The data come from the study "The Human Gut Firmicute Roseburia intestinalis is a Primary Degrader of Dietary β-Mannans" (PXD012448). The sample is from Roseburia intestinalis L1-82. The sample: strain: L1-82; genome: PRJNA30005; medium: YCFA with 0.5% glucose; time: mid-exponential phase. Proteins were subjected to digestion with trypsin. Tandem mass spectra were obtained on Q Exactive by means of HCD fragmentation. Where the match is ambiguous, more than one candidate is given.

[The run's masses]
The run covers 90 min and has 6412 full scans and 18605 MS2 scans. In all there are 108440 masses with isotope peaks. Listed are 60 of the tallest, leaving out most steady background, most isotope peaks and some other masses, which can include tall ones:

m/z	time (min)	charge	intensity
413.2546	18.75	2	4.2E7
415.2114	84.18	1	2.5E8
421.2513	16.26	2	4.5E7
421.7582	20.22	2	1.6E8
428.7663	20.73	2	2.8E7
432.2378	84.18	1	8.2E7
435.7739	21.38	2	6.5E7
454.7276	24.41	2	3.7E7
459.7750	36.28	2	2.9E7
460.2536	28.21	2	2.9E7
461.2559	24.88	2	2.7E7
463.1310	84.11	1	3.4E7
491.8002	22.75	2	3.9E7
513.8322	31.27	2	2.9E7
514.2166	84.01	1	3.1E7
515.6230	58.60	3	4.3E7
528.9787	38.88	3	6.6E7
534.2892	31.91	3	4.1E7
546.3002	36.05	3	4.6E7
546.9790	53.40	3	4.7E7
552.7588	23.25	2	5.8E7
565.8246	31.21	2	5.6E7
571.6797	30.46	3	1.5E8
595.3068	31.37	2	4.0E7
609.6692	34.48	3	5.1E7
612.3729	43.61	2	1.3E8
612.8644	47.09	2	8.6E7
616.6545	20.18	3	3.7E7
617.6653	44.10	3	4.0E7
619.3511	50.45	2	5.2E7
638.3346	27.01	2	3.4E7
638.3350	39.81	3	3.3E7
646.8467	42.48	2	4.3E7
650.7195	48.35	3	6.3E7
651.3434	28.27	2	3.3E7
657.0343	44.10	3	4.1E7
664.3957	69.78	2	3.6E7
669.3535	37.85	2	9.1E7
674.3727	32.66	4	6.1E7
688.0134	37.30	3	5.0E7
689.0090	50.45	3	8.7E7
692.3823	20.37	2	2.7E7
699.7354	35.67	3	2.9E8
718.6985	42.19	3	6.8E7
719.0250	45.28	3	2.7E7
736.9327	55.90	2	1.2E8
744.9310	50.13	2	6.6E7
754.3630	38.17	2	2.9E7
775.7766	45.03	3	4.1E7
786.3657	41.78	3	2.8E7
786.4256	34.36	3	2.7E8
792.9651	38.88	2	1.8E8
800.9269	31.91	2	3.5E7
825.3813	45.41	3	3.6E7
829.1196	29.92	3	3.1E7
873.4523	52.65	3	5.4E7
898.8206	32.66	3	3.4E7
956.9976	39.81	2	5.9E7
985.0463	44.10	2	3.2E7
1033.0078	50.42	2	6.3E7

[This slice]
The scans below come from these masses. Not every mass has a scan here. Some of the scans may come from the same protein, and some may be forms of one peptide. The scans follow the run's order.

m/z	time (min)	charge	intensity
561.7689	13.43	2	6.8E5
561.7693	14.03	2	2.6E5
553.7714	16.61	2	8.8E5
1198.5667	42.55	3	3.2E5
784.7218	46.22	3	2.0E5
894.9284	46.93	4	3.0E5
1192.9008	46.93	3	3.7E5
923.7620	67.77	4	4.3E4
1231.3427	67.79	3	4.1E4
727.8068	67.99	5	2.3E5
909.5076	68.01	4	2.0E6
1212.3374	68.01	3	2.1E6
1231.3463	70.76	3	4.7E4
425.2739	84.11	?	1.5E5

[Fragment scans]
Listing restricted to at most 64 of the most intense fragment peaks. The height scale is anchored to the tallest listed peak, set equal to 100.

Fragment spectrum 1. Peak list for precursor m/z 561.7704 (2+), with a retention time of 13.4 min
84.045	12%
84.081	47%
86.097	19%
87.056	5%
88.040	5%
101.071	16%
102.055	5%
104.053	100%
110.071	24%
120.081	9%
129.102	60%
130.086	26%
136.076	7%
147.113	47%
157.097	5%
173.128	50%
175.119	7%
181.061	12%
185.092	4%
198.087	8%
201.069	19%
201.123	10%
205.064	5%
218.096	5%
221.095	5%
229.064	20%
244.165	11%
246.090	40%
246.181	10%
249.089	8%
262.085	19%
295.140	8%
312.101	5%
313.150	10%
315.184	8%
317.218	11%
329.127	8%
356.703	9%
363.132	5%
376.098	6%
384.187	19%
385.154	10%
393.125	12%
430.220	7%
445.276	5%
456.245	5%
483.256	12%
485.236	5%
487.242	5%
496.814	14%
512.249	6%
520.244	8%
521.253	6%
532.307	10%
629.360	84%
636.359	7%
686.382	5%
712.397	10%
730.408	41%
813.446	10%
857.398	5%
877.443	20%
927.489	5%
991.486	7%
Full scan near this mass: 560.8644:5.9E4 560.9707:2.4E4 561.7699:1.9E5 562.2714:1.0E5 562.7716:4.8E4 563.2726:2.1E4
Peptide matches:
* MNM(ox)TPSQAVK: 99%
From: Triosephosphate isomerase (tpiA, C7GDN1)
Explained peaks: 104.05 (imm(M)) | 629.36 (y6+) | 129.10 (y1-H2O+) | 147.11 (y1+) | 84.08 (imm(K-NH3)) | 730.41 (y7+) | 246.09 (b2+) | 130.09 (y1-NH3+) | 229.06 (b2-NH3+) | 877.44 (y8+) | 384.19 (int PSQA) | 262.09 (int NM(ox)) | 101.07 (imm(Q)) | 483.26 (int PSQAV) | 393.13 (b3+) | 84.05 (imm(Q-NH3)) | 317.22 (y3+) | 246.18 (y2+) | 813.45 (y8-CH4SO+) | 532.31 (y5+) | 712.40 (y7-H2O+) | 313.15 (int PSQ) | 356.70 (y7-H2O++) | 295.14 (int PSQ-H2O) | 329.13 (b3-CH4SO+) | 315.18 (y6++) | 249.09 (int M(ox)T) | 991.49 (y9+) | 430.22 (y8-H2O++) | 376.10 (b3-NH3+) | 221.10 (int M(ox)T-CO) | 445.28 (y4+) | 363.13 (int NM(ox)T) | 487.24 (y9-H2O++) | 218.10 (a2+) | 87.06 (imm(N)) | 157.10 (int PS-CO) | 927.49 (y9-CH4SO+) | 185.09 (int PS)

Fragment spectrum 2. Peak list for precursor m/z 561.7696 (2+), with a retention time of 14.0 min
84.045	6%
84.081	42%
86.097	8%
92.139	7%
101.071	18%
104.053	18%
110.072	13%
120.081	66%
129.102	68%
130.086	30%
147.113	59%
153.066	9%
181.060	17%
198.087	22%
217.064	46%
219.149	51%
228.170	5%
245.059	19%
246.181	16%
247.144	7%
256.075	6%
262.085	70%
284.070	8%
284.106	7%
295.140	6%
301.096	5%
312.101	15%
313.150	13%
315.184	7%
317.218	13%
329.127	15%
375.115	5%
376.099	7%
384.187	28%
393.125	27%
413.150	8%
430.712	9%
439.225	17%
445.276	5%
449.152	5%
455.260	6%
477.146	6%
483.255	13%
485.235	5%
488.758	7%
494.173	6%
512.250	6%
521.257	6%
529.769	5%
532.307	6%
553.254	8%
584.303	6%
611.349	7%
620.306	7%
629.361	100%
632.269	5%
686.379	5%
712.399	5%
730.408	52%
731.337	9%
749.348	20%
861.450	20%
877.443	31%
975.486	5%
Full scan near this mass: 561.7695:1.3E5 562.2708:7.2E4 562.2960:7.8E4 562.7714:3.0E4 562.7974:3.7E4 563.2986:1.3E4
Same precursor as scan 1. A modification may sit on another residue here, which would move the fragments between the two sites. Recurring here: scan 1's y1+, y2+, y3+, y4+, y5+, y6+, y6++ and y7+.
Peptide matches:
* M(ox)NMTPSQAVK: 99%
From: Triosephosphate isomerase (tpiA, C7GDN1)
Explained peaks: 629.36 (y6+) | 262.09 (b2+) | 129.10 (y1-H2O+) | 147.11 (y1+) | 730.41 (y7+) | 84.08 (imm(K-NH3)) | 130.09 (y1-NH3+) | 384.19 (int PSQA) | 393.13 (b3+) | 198.09 (b2-CH4SO+) | 861.45 (y8+) | 245.06 (b2-NH3+) | 101.07 (imm(Q)) | 104.05 (imm(M)) | 246.18 (y2+) | 329.13 (b3-CH4SO+) | 313.15 (int PSQ) | 483.26 (int PSQAV) | 317.22 (y3+) | 553.25 (precursor-NH3++) | 376.10 (b3-NH3+) | 315.18 (y6++) | 611.35 (y6-H2O+) | 477.15 (b4-NH3+) | 295.14 (int PSQ-H2O) | 84.05 (imm(Q-NH3)) | 532.31 (y5+) | 494.17 (b4+) | 529.77 (precursor-CH4SO++) | 975.49 (y9+) | 228.17 (y2-H2O+) | 712.40 (y7-H2O+) | 375.12 (b3-H2O+) | 445.28 (y4+)

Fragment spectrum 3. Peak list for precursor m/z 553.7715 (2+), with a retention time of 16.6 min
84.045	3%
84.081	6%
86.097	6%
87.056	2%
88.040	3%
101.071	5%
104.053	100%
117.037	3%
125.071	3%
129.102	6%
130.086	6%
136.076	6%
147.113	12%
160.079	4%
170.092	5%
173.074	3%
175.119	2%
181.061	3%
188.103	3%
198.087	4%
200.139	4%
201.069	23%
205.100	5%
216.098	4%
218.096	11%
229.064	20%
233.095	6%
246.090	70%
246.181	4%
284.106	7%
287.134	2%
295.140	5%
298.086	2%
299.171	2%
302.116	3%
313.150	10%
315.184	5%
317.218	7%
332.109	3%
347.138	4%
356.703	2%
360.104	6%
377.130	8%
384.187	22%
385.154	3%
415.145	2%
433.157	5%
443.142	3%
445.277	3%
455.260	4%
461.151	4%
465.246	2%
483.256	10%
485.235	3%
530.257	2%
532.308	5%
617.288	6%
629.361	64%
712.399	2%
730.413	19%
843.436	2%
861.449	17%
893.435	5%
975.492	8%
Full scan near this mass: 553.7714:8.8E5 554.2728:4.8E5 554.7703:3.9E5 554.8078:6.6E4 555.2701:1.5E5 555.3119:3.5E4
Relative to scan 2, this peptide measures about 16.00 Da lighter. Shared peaks include that scan's y3+, y4+, y5+, y6+, y6++, y7+, y8+ and y9+. Shifted by that mass: that scan's b2+ to 246.09, b3+ to 377.13.
Peptide matches:
* MNMTPSQAVK: 99%
From: Triosephosphate isomerase (tpiA, C7GDN1)
Explained peaks: 104.05 (imm(M)) | 246.09 (b2+) | 629.36 (y6+) | 384.19 (int PSQA) | 229.06 (b2-NH3+) | 730.41 (y7+) | 861.45 (y8+) | 147.11 (y1+) | 218.10 (a2+) | 483.26 (int PSQAV) | 313.15 (int PSQ) | 377.13 (b3+) | 975.49 (y9+) | 317.22 (y3+) | 129.10 (y1-H2O+) | 84.08 (imm(K-NH3)) | 360.10 (b3-NH3+) | 130.09 (y1-NH3+) | 233.10 (int MT) | 295.14 (int PSQ-H2O) | 205.10 (int MT-CO) | 532.31 (y5+) | 315.18 (y6++) | 101.07 (imm(Q)) | 198.09 (int SQ-H2O) | 216.10 (int SQ) | 347.14 (int NMT) | 461.15 (b4-NH3+) | 246.18 (y2+) | 445.28 (y4+) | 188.10 (int SQ-CO) | 84.05 (imm(Q-NH3)) | 87.06 (imm(N)) | 299.17 (int QAV) | 843.44 (y8-H2O+) | 712.40 (y7-H2O+) | 287.13 (int SQA) | 356.70 (y7-H2O++)

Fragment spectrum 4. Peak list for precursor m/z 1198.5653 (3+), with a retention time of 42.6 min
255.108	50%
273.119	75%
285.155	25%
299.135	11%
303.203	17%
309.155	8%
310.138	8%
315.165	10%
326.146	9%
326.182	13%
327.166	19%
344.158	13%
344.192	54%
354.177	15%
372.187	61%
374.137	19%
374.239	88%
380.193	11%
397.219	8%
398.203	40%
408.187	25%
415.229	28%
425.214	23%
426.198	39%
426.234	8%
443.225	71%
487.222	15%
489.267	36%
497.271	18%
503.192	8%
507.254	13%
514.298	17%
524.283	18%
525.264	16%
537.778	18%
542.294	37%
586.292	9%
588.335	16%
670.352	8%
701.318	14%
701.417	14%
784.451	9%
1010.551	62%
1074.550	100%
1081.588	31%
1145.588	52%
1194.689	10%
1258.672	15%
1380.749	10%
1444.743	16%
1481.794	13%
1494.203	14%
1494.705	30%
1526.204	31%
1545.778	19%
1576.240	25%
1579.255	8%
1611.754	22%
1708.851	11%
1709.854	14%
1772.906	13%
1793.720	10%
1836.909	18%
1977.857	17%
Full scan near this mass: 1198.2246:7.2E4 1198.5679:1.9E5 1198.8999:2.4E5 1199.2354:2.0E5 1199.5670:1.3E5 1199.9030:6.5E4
Peptide matches:
* GTNVAVGAEN(deam)MYYEEKGAYTGEIAPEM(ox)LVDAGVK: 50%
* GTNVAVGAENMYYEEKGAYTGEIAPEM(ox)LVDAGVK via the M+1 peak: 35%
A deamidated peptide is hard to tell from a heavier isotope of the unmodified one.
From: Triosephosphate isomerase (tpiA, C7GDN1)
Explained peaks under the best match: 1074.55 (y10+) | 374.24 (y4+) | 273.12 (b3+) | 443.23 (b5+) | 1010.55 (y10-CH4SO+) | 372.19 (b4+) | 344.19 (a4+) | 1145.59 (y11+) | 255.11 (b3-H2O+) | 426.20 (b5-NH3+) | 542.29 (b6+) | 489.27 (y5+) | 1081.59 (y11-CH4SO+) | 415.23 (a5+) | 1576.24 (y29++) | 285.16 (int NVA) | 425.21 (b5-H2O+) | 1611.75 (y30++) | 1545.78 (y15+) | 374.14 (int PEM(ox)) | 537.78 (y10++) | 1836.91 (y18+) | 524.28 (b6-H2O+) | 303.20 (y3+) | 514.30 (a6+) | 588.34 (y6+) | 525.26 (b6-NH3+) | 1444.74 (y14+) | 1258.67 (y12+) | 487.22 (int PEM(ox)L) | 354.18 (b4-H2O+) | 701.32 (int PEM(ox)LVD) | 1709.85 (y16+ iso1) | 701.42 (y7+) | 1772.91 (y18-CH4SO+) | 1481.79 (y15-CH4SO+) | 1708.85 (y16+) | 315.17 (int TNV) | 586.29 (int PEM(ox)LV) | 670.35 (b8+)

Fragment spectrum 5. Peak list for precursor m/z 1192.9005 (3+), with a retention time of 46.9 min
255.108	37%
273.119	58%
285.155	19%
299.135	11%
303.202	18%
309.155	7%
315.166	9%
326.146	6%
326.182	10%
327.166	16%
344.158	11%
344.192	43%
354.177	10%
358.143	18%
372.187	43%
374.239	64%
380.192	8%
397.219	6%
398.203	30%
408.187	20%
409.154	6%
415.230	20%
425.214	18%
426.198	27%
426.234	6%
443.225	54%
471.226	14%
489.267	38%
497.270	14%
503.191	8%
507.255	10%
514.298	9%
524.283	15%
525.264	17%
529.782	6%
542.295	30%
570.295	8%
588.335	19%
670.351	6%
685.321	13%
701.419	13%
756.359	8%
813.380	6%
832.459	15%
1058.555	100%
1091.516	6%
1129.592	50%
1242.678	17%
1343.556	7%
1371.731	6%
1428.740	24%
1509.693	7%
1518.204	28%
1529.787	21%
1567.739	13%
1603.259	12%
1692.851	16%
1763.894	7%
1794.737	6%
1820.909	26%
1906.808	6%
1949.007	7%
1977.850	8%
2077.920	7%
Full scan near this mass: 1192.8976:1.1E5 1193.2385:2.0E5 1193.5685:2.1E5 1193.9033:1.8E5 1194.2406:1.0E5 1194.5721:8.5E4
Peptide matches:
* GTNVAVGAENMYYEEKGAYTGEIAPEMLVDAGVK: 99%
From: Triosephosphate isomerase (tpiA, C7GDN1)
Explained peaks: 1058.56 (y10+) | 374.24 (y4+) | 273.12 (b3+) | 443.23 (b5+) | 1129.59 (y11+) | 372.19 (b4+) | 344.19 (a4+) | 489.27 (y5+) | 255.11 (b3-H2O+) | 542.30 (b6+) | 1518.20 (y28++) | 426.20 (b5-NH3+) | 1820.91 (y18+) | 1428.74 (y14+) | 1529.79 (y15+) | 415.23 (a5+) | 285.16 (int NVA) | 588.34 (y6+) | 425.21 (b5-H2O+) | 303.20 (y3+) | 358.14 (int PEM) | 1242.68 (y12+) | 525.26 (b6-NH3+) | 1692.85 (y16+) | 524.28 (b6-H2O+) | 832.46 (y8+) | 471.23 (int PEML) | 685.32 (int PEMLVD) | 1567.74 (y29++) | 701.42 (y7+) | 1603.26 (y30++) | 354.18 (b4-H2O+) | 514.30 (a6+) | 315.17 (int TNV) | 570.30 (int PEMLV) | 1949.01 (y19+) | 1763.89 (y17+) | 1509.69 (y28-NH3++) | 670.35 (b8+) | 1371.73 (y13+) | 529.78 (y10++) | 409.15 (int NMY)

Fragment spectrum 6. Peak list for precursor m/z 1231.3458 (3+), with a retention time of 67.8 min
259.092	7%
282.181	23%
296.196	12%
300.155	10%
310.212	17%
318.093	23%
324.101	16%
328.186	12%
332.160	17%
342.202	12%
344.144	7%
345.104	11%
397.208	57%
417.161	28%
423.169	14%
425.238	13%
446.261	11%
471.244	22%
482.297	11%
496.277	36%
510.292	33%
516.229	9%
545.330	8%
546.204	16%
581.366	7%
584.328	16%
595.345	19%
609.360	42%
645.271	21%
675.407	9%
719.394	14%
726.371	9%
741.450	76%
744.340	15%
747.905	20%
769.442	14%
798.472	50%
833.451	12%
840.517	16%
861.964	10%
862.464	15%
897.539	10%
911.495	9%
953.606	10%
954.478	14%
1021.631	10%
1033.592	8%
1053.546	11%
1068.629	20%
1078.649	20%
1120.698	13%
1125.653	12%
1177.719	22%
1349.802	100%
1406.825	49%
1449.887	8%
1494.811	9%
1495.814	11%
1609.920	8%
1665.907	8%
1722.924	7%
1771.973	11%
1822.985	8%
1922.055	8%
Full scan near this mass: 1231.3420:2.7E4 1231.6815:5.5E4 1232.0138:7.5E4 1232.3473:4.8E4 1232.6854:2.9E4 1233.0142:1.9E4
Peptide matches:
* LVEELK(cam)PLVVSDDVEVVYC(cam)VPAIDIVPVVEAVK: 90%
From: Triosephosphate isomerase (tpiA, C7GDN1)
Explained peaks: 1349.80 (y13+) | 741.45 (y7+) | 397.21 (int PAID) | 609.36 (int PAIDIV) | 496.28 (int PVVEA) | 510.29 (int PAIDI) | 417.16 (int VSDD) | 282.18 (int PAI) | 318.09 (int SDD) | 471.24 (b4+) | 1177.72 (b10+) | 1078.65 (b9+) | 1068.63 (y10+) | 747.91 (b13++) | 595.35 (int PVVEAV) | 310.21 (int PLV) | 840.52 (y8+) | 584.33 (b5+) | 862.46 (b15++ iso1) | 769.44 (b6+) | 423.17 (int VYC(cam)) | 425.24 (b7-NH3++) | 328.19 (int VEV) | 342.20 (b3+) | 296.20 (int VPV) | 1771.97 (y16+) | 446.26 (y4+) | 1495.81 (b13+ iso1) | 861.96 (b15++) | 953.61 (y9+) | 300.16 (int AID) | 1494.81 (b13+) | 911.50 (b16++) | 675.41 (y13++) | 545.33 (y5+) | 344.14 (int DVE) | 1722.92 (b15+)

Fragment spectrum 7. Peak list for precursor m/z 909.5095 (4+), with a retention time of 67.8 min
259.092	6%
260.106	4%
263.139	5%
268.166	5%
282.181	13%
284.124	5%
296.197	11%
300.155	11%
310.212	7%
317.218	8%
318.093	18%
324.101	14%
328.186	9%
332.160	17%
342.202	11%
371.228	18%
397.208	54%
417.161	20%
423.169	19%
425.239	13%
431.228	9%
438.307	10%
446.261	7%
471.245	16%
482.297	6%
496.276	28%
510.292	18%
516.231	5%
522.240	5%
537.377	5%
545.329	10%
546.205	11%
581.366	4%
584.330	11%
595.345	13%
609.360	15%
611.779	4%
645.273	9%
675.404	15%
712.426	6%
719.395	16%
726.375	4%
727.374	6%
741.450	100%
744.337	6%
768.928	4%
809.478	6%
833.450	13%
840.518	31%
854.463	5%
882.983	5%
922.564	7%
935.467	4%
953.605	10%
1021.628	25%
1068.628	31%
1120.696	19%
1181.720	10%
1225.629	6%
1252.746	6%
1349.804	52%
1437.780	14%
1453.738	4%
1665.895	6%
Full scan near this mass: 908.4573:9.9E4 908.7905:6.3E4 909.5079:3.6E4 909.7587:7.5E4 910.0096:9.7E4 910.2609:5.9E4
Relative to scan 6, the neutral mass is about 57.01 Da lighter. Recurring here: that scan's y4+, y5+, y7+, y8+, y9+, y10+, y13+ and y13++. Shifted by that mass, divided by the ion's charge: that scan's b6+ to 712.43, b9+ to 1021.63, b10+ to 1120.70, b13+ to 1437.78, b13++ to 719.40.
Peptide matches:
* LVEELKPLVVSDDVEVVYC(cam)VPAIDIVPVVEAVK: 99%
From: Triosephosphate isomerase (tpiA, C7GDN1)
Explained peaks: 741.45 (y7+) | 397.21 (int PAID) | 1349.80 (y13+) | 840.52 (y8+) | 1068.63 (y10+) | 496.28 (int PVVEA) | 1021.63 (b9+) | 417.16 (int VSDD) | 1120.70 (b10+) | 423.17 (int VYC(cam)) | 318.09 (int SDD) | 371.23 (y7++) | 510.29 (int PAIDI) | 719.40 (b13++) | 471.25 (b4+) | 609.36 (int PAIDIV) | 675.40 (y13++) | 1437.78 (b13+) | 324.10 (int YC(cam)) | 595.35 (int PVVEAV) | 282.18 (int PAI) | 833.45 (b15++) | 425.24 (int DIVP) | 296.20 (int VPV) | 342.20 (b3+) | 584.33 (b5+) | 300.16 (int AID) | 545.33 (y5+) | 1181.72 (y11+) | 953.61 (y9+) | 438.31 (int KPLV) | 328.19 (int VEV) | 317.22 (y3+) | 446.26 (y4+) | 922.56 (b8+) | 310.21 (int PLV) | 259.09 (int EE) | 712.43 (b6+) | 809.48 (b7+) | 1665.90 (b15+) | 1252.75 (y12+) | 263.14 (int VY) | 268.17 (int VPA) | 882.98 (b16++) | 522.24 (int VVYC(cam)) | 768.93 (b14++) | 260.11 (int C(cam)V)

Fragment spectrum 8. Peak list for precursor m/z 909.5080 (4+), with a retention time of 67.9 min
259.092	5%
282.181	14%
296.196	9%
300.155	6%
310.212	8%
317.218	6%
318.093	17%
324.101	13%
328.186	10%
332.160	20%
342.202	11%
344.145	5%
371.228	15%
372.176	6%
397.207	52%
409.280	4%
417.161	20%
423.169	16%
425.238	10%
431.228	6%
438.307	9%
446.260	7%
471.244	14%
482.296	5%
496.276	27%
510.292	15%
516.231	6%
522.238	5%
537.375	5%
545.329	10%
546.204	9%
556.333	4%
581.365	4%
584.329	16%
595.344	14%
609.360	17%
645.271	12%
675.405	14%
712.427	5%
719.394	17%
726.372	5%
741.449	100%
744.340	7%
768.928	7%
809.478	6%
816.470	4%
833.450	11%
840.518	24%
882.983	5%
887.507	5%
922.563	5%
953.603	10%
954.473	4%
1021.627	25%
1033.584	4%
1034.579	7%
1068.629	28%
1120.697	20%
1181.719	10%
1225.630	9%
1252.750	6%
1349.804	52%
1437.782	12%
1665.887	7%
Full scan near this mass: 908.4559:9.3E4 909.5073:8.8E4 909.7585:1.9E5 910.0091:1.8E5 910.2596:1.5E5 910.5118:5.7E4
The same precursor as scan 7 and at about the same time. Recurring here: scan 7's y7++, y8+, y9+, y10+, y11+, y12+, y13+ and y13++.
Peptide matches:
* LVEELKPLVVSDDVEVVYC(cam)VPAIDIVPVVEAVK: 99%
From: Triosephosphate isomerase (tpiA, C7GDN1)
Explained peaks: 741.45 (y7+) | 397.21 (int PAID) | 1349.80 (y13+) | 1068.63 (y10+) | 496.28 (int PVVEA) | 1021.63 (b9+) | 840.52 (y8+) | 1120.70 (b10+) | 417.16 (int VSDD) | 609.36 (int PAIDIV) | 318.09 (int SDD) | 719.39 (b13++) | 423.17 (int VYC(cam)) | 584.33 (b5+) | 510.29 (int PAIDI) | 371.23 (y7++) | 675.41 (y13++) | 595.34 (int PVVEAV) | 471.24 (b4+) | 282.18 (int PAI) | 324.10 (int YC(cam)) | 1437.78 (b13+) | 833.45 (b15++) | 342.20 (b3+) | 425.24 (int DIVP) | 1181.72 (y11+) | 953.60 (y9+) | 545.33 (y5+) | 328.19 (int VEV) | 438.31 (int KPLV) | 296.20 (int VPV) | 310.21 (int PLV) | 446.26 (y4+) | 1665.89 (b15+) | 768.93 (b14++) | 809.48 (b7+) | 300.16 (int AID) | 317.22 (y3+) | 372.18 (int EEL) | 1252.75 (y12+) | 712.43 (b6+) | 259.09 (int EE) | 882.98 (b16++) | 922.56 (b8+) | 522.24 (int VVYC(cam)) | 344.15 (int DVE) | 556.33 (a5+) | 409.28 (int PLVV)

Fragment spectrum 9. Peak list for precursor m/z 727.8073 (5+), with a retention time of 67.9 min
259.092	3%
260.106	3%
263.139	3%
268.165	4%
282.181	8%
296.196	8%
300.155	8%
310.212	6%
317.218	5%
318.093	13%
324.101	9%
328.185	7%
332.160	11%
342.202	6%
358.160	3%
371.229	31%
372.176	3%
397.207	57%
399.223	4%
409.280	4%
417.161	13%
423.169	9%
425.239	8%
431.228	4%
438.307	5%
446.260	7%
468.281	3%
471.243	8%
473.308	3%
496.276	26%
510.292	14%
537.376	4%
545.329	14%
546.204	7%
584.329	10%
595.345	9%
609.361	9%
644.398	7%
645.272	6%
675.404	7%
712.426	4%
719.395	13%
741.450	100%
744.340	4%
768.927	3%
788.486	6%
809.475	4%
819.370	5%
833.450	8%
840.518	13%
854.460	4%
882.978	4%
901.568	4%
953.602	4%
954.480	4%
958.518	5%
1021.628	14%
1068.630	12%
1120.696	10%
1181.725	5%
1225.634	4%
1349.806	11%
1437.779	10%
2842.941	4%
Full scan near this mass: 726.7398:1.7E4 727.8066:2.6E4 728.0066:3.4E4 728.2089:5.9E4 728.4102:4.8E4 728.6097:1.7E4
The same neutral mass as scan 8, in a different charge state and at about the same time. Recurring here: scan 8's y5+, y7+, y7++, y8+, y9+, y10+, y13+ and y13++.
Peptide matches:
* LVEELKPLVVSDDVEVVYC(cam)VPAIDIVPVVEAVK: 99%
From: Triosephosphate isomerase (tpiA, C7GDN1)
Explained peaks: 741.45 (y7+) | 397.21 (int PAID) | 371.23 (y7++) | 496.28 (int PVVEA) | 545.33 (y5+) | 1021.63 (b9+) | 510.29 (int PAIDI) | 318.09 (int SDD) | 719.40 (b13++) | 417.16 (int VSDD) | 840.52 (y8+) | 1068.63 (y10+) | 1349.81 (y13+) | 1437.78 (b13+) | 584.33 (b5+) | 1120.70 (b10+) | 423.17 (int VYC(cam)) | 324.10 (int YC(cam)) | 595.35 (int PVVEAV) | 609.36 (int PAIDIV) | 282.18 (int PAI) | 425.24 (int DIVP) | 296.20 (int VPV) | 833.45 (b15++) | 471.24 (b4+) | 300.16 (int AID) | 446.26 (y4+) | 675.40 (y13++) | 644.40 (y6+) | 328.19 (int VEV) | 310.21 (int PLV) | 342.20 (b3+) | 317.22 (y3+) | 438.31 (int KPLV) | 882.98 (b16++) | 712.43 (b6+) | 399.22 (int VVEA) | 809.48 (b7+) | 409.28 (int PLVV) | 268.17 (int VPA) | 953.60 (y9+) | 468.28 (int ELKP) | 263.14 (int VY) | 259.09 (int EE) | 260.11 (int C(cam)V) | 768.93 (b14++) | 372.18 (int EEL) | 358.16 (int VEE)

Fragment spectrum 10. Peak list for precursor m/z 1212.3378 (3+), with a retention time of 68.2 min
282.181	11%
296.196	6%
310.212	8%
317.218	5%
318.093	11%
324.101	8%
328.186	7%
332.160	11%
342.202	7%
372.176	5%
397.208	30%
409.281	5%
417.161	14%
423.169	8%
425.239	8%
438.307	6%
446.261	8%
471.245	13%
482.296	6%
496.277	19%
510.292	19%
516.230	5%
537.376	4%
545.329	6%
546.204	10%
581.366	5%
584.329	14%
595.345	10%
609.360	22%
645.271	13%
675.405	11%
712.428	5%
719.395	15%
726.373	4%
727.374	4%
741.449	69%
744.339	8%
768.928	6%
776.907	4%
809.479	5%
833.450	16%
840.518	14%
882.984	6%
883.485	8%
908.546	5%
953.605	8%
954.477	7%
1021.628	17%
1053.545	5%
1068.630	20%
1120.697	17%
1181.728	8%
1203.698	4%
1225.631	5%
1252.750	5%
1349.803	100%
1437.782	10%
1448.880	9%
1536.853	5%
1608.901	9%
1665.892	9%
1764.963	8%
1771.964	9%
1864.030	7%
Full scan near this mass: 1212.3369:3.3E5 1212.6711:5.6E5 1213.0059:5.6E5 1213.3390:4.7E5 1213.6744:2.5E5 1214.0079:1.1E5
Same neutral mass as scan 9, in a different charge state and at about the same time. The peaks in common include that scan's y4+, y5+, y7+, y8+, y9+, y10+, y13+ and y13++.
Peptide matches:
* LVEELKPLVVSDDVEVVYC(cam)VPAIDIVPVVEAVK: 99%
From: Triosephosphate isomerase (tpiA, C7GDN1)
Explained peaks: 1349.80 (y13+) | 741.45 (y7+) | 397.21 (int PAID) | 609.36 (int PAIDIV) | 1068.63 (y10+) | 510.29 (int PAIDI) | 496.28 (int PVVEA) | 1120.70 (b10+) | 1021.63 (b9+) | 833.45 (b15++) | 719.40 (b13++) | 417.16 (int VSDD) | 840.52 (y8+) | 584.33 (b5+) | 471.25 (b4+) | 318.09 (int SDD) | 282.18 (int PAI) | 675.41 (y13++) | 1437.78 (b13+) | 595.35 (int PVVEAV) | 1448.88 (y14+) | 1608.90 (y15+) | 1665.89 (b15+) | 1771.96 (y16+) | 324.10 (int YC(cam)) | 953.61 (y9+) | 446.26 (y4+) | 425.24 (int DIVP) | 310.21 (int PLV) | 883.49 (b16++ iso1) | 423.17 (int VYC(cam)) | 1764.96 (b16+) | 328.19 (int VEV) | 342.20 (b3+) | 1864.03 (b17+) | 296.20 (int VPV) | 545.33 (y5+) | 438.31 (int KPLV) | 768.93 (b14++) | 882.98 (b16++) | 409.28 (int PLVV) | 712.43 (b6+) | 1536.85 (b14+) | 1252.75 (y12+) | 317.22 (y3+) | 809.48 (b7+) | 372.18 (int EEL)

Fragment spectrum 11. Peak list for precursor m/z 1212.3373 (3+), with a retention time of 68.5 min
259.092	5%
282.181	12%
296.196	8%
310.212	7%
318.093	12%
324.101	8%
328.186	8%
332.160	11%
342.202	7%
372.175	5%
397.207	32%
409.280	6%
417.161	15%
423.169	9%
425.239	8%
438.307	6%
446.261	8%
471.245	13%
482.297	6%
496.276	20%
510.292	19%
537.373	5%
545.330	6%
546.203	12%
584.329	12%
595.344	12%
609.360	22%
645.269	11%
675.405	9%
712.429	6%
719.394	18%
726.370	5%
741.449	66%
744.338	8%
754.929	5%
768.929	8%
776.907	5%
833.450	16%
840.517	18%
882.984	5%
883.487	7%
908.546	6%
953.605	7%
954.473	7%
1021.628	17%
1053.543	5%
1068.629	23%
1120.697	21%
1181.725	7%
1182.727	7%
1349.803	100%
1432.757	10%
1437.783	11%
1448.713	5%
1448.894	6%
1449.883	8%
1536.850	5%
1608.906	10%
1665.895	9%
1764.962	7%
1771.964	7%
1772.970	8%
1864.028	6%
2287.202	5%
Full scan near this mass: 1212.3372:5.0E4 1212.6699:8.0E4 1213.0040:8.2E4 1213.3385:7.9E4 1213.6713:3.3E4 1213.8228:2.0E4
The same precursor as scan 10 and at about the same time. The peaks in common include that scan's y7+, y8+, y9+, y10+, y13+, y13++, y15+ and y16+.
Peptide matches:
* LVEELKPLVVSDDVEVVYC(cam)VPAIDIVPVVEAVK: 98%
From: Triosephosphate isomerase (tpiA, C7GDN1)
Explained peaks: 1349.80 (y13+) | 741.45 (y7+) | 397.21 (int PAID) | 1068.63 (y10+) | 609.36 (int PAIDIV) | 1120.70 (b10+) | 496.28 (int PVVEA) | 510.29 (int PAIDI) | 719.39 (b13++) | 840.52 (y8+) | 1021.63 (b9+) | 833.45 (b15++) | 417.16 (int VSDD) | 471.25 (b4+) | 282.18 (int PAI) | 318.09 (int SDD) | 584.33 (b5+) | 595.34 (int PVVEAV) | 1437.78 (b13+) | 1608.91 (y15+) | 675.41 (y13++) | 1665.90 (b15+) | 423.17 (int VYC(cam)) | 425.24 (int DIVP) | 324.10 (int YC(cam)) | 1772.97 (y16+ iso1) | 296.20 (int VPV) | 768.93 (b14++) | 328.19 (int VEV) | 446.26 (y4+) | 883.49 (b16++ iso1) | 342.20 (b3+) | 310.21 (int PLV) | 1771.96 (y16+) | 953.61 (y9+) | 1764.96 (b16+) | 545.33 (y5+) | 409.28 (int PLVV) | 438.31 (int KPLV) | 1864.03 (b17+) | 712.43 (b6+) | 1536.85 (b14+) | 882.98 (b16++) | 259.09 (int EE) | 372.18 (int EEL)

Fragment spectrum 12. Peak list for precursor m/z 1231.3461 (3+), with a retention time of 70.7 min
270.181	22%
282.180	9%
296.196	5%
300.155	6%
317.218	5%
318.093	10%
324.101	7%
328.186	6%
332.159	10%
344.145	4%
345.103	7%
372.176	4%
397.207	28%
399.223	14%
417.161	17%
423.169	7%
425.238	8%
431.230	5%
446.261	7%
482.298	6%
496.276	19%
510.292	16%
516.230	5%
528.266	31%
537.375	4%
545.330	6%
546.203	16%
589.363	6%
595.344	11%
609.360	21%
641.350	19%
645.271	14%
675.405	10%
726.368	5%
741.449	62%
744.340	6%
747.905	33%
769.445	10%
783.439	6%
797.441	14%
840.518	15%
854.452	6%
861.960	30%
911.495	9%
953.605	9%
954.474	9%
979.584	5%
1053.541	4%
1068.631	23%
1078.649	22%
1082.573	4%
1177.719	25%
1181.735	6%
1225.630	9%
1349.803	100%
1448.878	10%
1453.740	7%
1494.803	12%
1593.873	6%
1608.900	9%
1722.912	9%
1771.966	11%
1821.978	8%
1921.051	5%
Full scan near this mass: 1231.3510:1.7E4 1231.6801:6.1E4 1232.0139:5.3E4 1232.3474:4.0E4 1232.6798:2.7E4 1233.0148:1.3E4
Same precursor as scan 6, but 3 min later. A modification may sit on another residue here, which would move the fragments between the two sites. Shared peaks include scan 6's y5+, y7+, y8+, y9+, y10+, y13+, y13++ and y16+.
Peptide matches:
* (cam)-LVEELKPLVVSDDVEVVYC(cam)VPAIDIVPVVEAVK: 50%
* anything else: 50%
From: Triosephosphate isomerase (tpiA, C7GDN1), if the peptide is right
Explained peaks: 1349.80 (y13+) | 741.45 (y7+) | 747.91 (b13++) | 528.27 (b4+) | 861.96 (b15++) | 397.21 (int PAID) | 1177.72 (b10+) | 1068.63 (y10+) | 270.18 (b2+) | 1078.65 (b9+) | 609.36 (int PAIDIV) | 641.35 (b5+) | 496.28 (int PVVEA) | 417.16 (int VSDD) | 510.29 (int PAIDI) | 840.52 (y8+) | 797.44 (b14++) | 399.22 (b3+) | 1494.80 (b13+) | 1771.97 (y16+) | 595.34 (int PVVEAV) | 675.41 (y13++) | 769.45 (b6+) | 1448.88 (y14+) | 318.09 (int SDD) | 1722.91 (b15+) | 911.50 (b16++) | 953.61 (y9+) | 282.18 (int PAI) | 1608.90 (y15+) | 1821.98 (b16+) | 425.24 (b7-NH3++) | 446.26 (y4+) | 324.10 (int YC(cam)) | 423.17 (int VYC(cam)) | 545.33 (y5+) | 589.36 (b10++) | 1593.87 (b14+) | 300.16 (int AID) | 328.19 (int VEV) | 1921.05 (b17+) | 317.22 (y3+) | 296.20 (int VPV) | 979.58 (b8+) | 372.18 (int EEL) | 344.15 (int DVE)

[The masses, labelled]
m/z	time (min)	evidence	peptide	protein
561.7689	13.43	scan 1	MNM(ox)TPSQAVK	tpiA
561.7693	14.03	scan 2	M(ox)NMTPSQAVK	tpiA
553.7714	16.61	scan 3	MNMTPSQAVK	tpiA
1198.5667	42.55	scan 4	GTNVAVGAEN(deam)MYYEEKGAYTGEIAPEM(ox)LVDAGVK (uncertain)	tpiA
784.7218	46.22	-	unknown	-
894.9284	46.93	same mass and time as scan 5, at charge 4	GTNVAVGAENMYYEEKGAYTGEIAPEMLVDAGVK	tpiA
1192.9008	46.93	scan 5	GTNVAVGAENMYYEEKGAYTGEIAPEMLVDAGVK	tpiA
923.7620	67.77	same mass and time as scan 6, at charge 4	LVEELK(cam)PLVVSDDVEVVYC(cam)VPAIDIVPVVEAVK	tpiA
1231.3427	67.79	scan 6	LVEELK(cam)PLVVSDDVEVVYC(cam)VPAIDIVPVVEAVK	tpiA
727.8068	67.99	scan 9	LVEELKPLVVSDDVEVVYC(cam)VPAIDIVPVVEAVK	tpiA
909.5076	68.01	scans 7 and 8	LVEELKPLVVSDDVEVVYC(cam)VPAIDIVPVVEAVK	tpiA
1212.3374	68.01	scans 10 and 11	LVEELKPLVVSDDVEVVYC(cam)VPAIDIVPVVEAVK	tpiA
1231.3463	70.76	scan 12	(cam)-LVEELKPLVVSDDVEVVYC(cam)VPAIDIVPVVEAVK (uncertain)	tpiA, if the peptide is right
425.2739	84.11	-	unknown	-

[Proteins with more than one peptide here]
- Scans 1, 2, 3, 4, 5, 6, 7, 8, 9, 10 and 11: 3 peptides of Triosephosphate isomerase (tpiA, C7GDN1). These scans cover residues 13-89 of its 249 residues. Scan 12 may belong here too.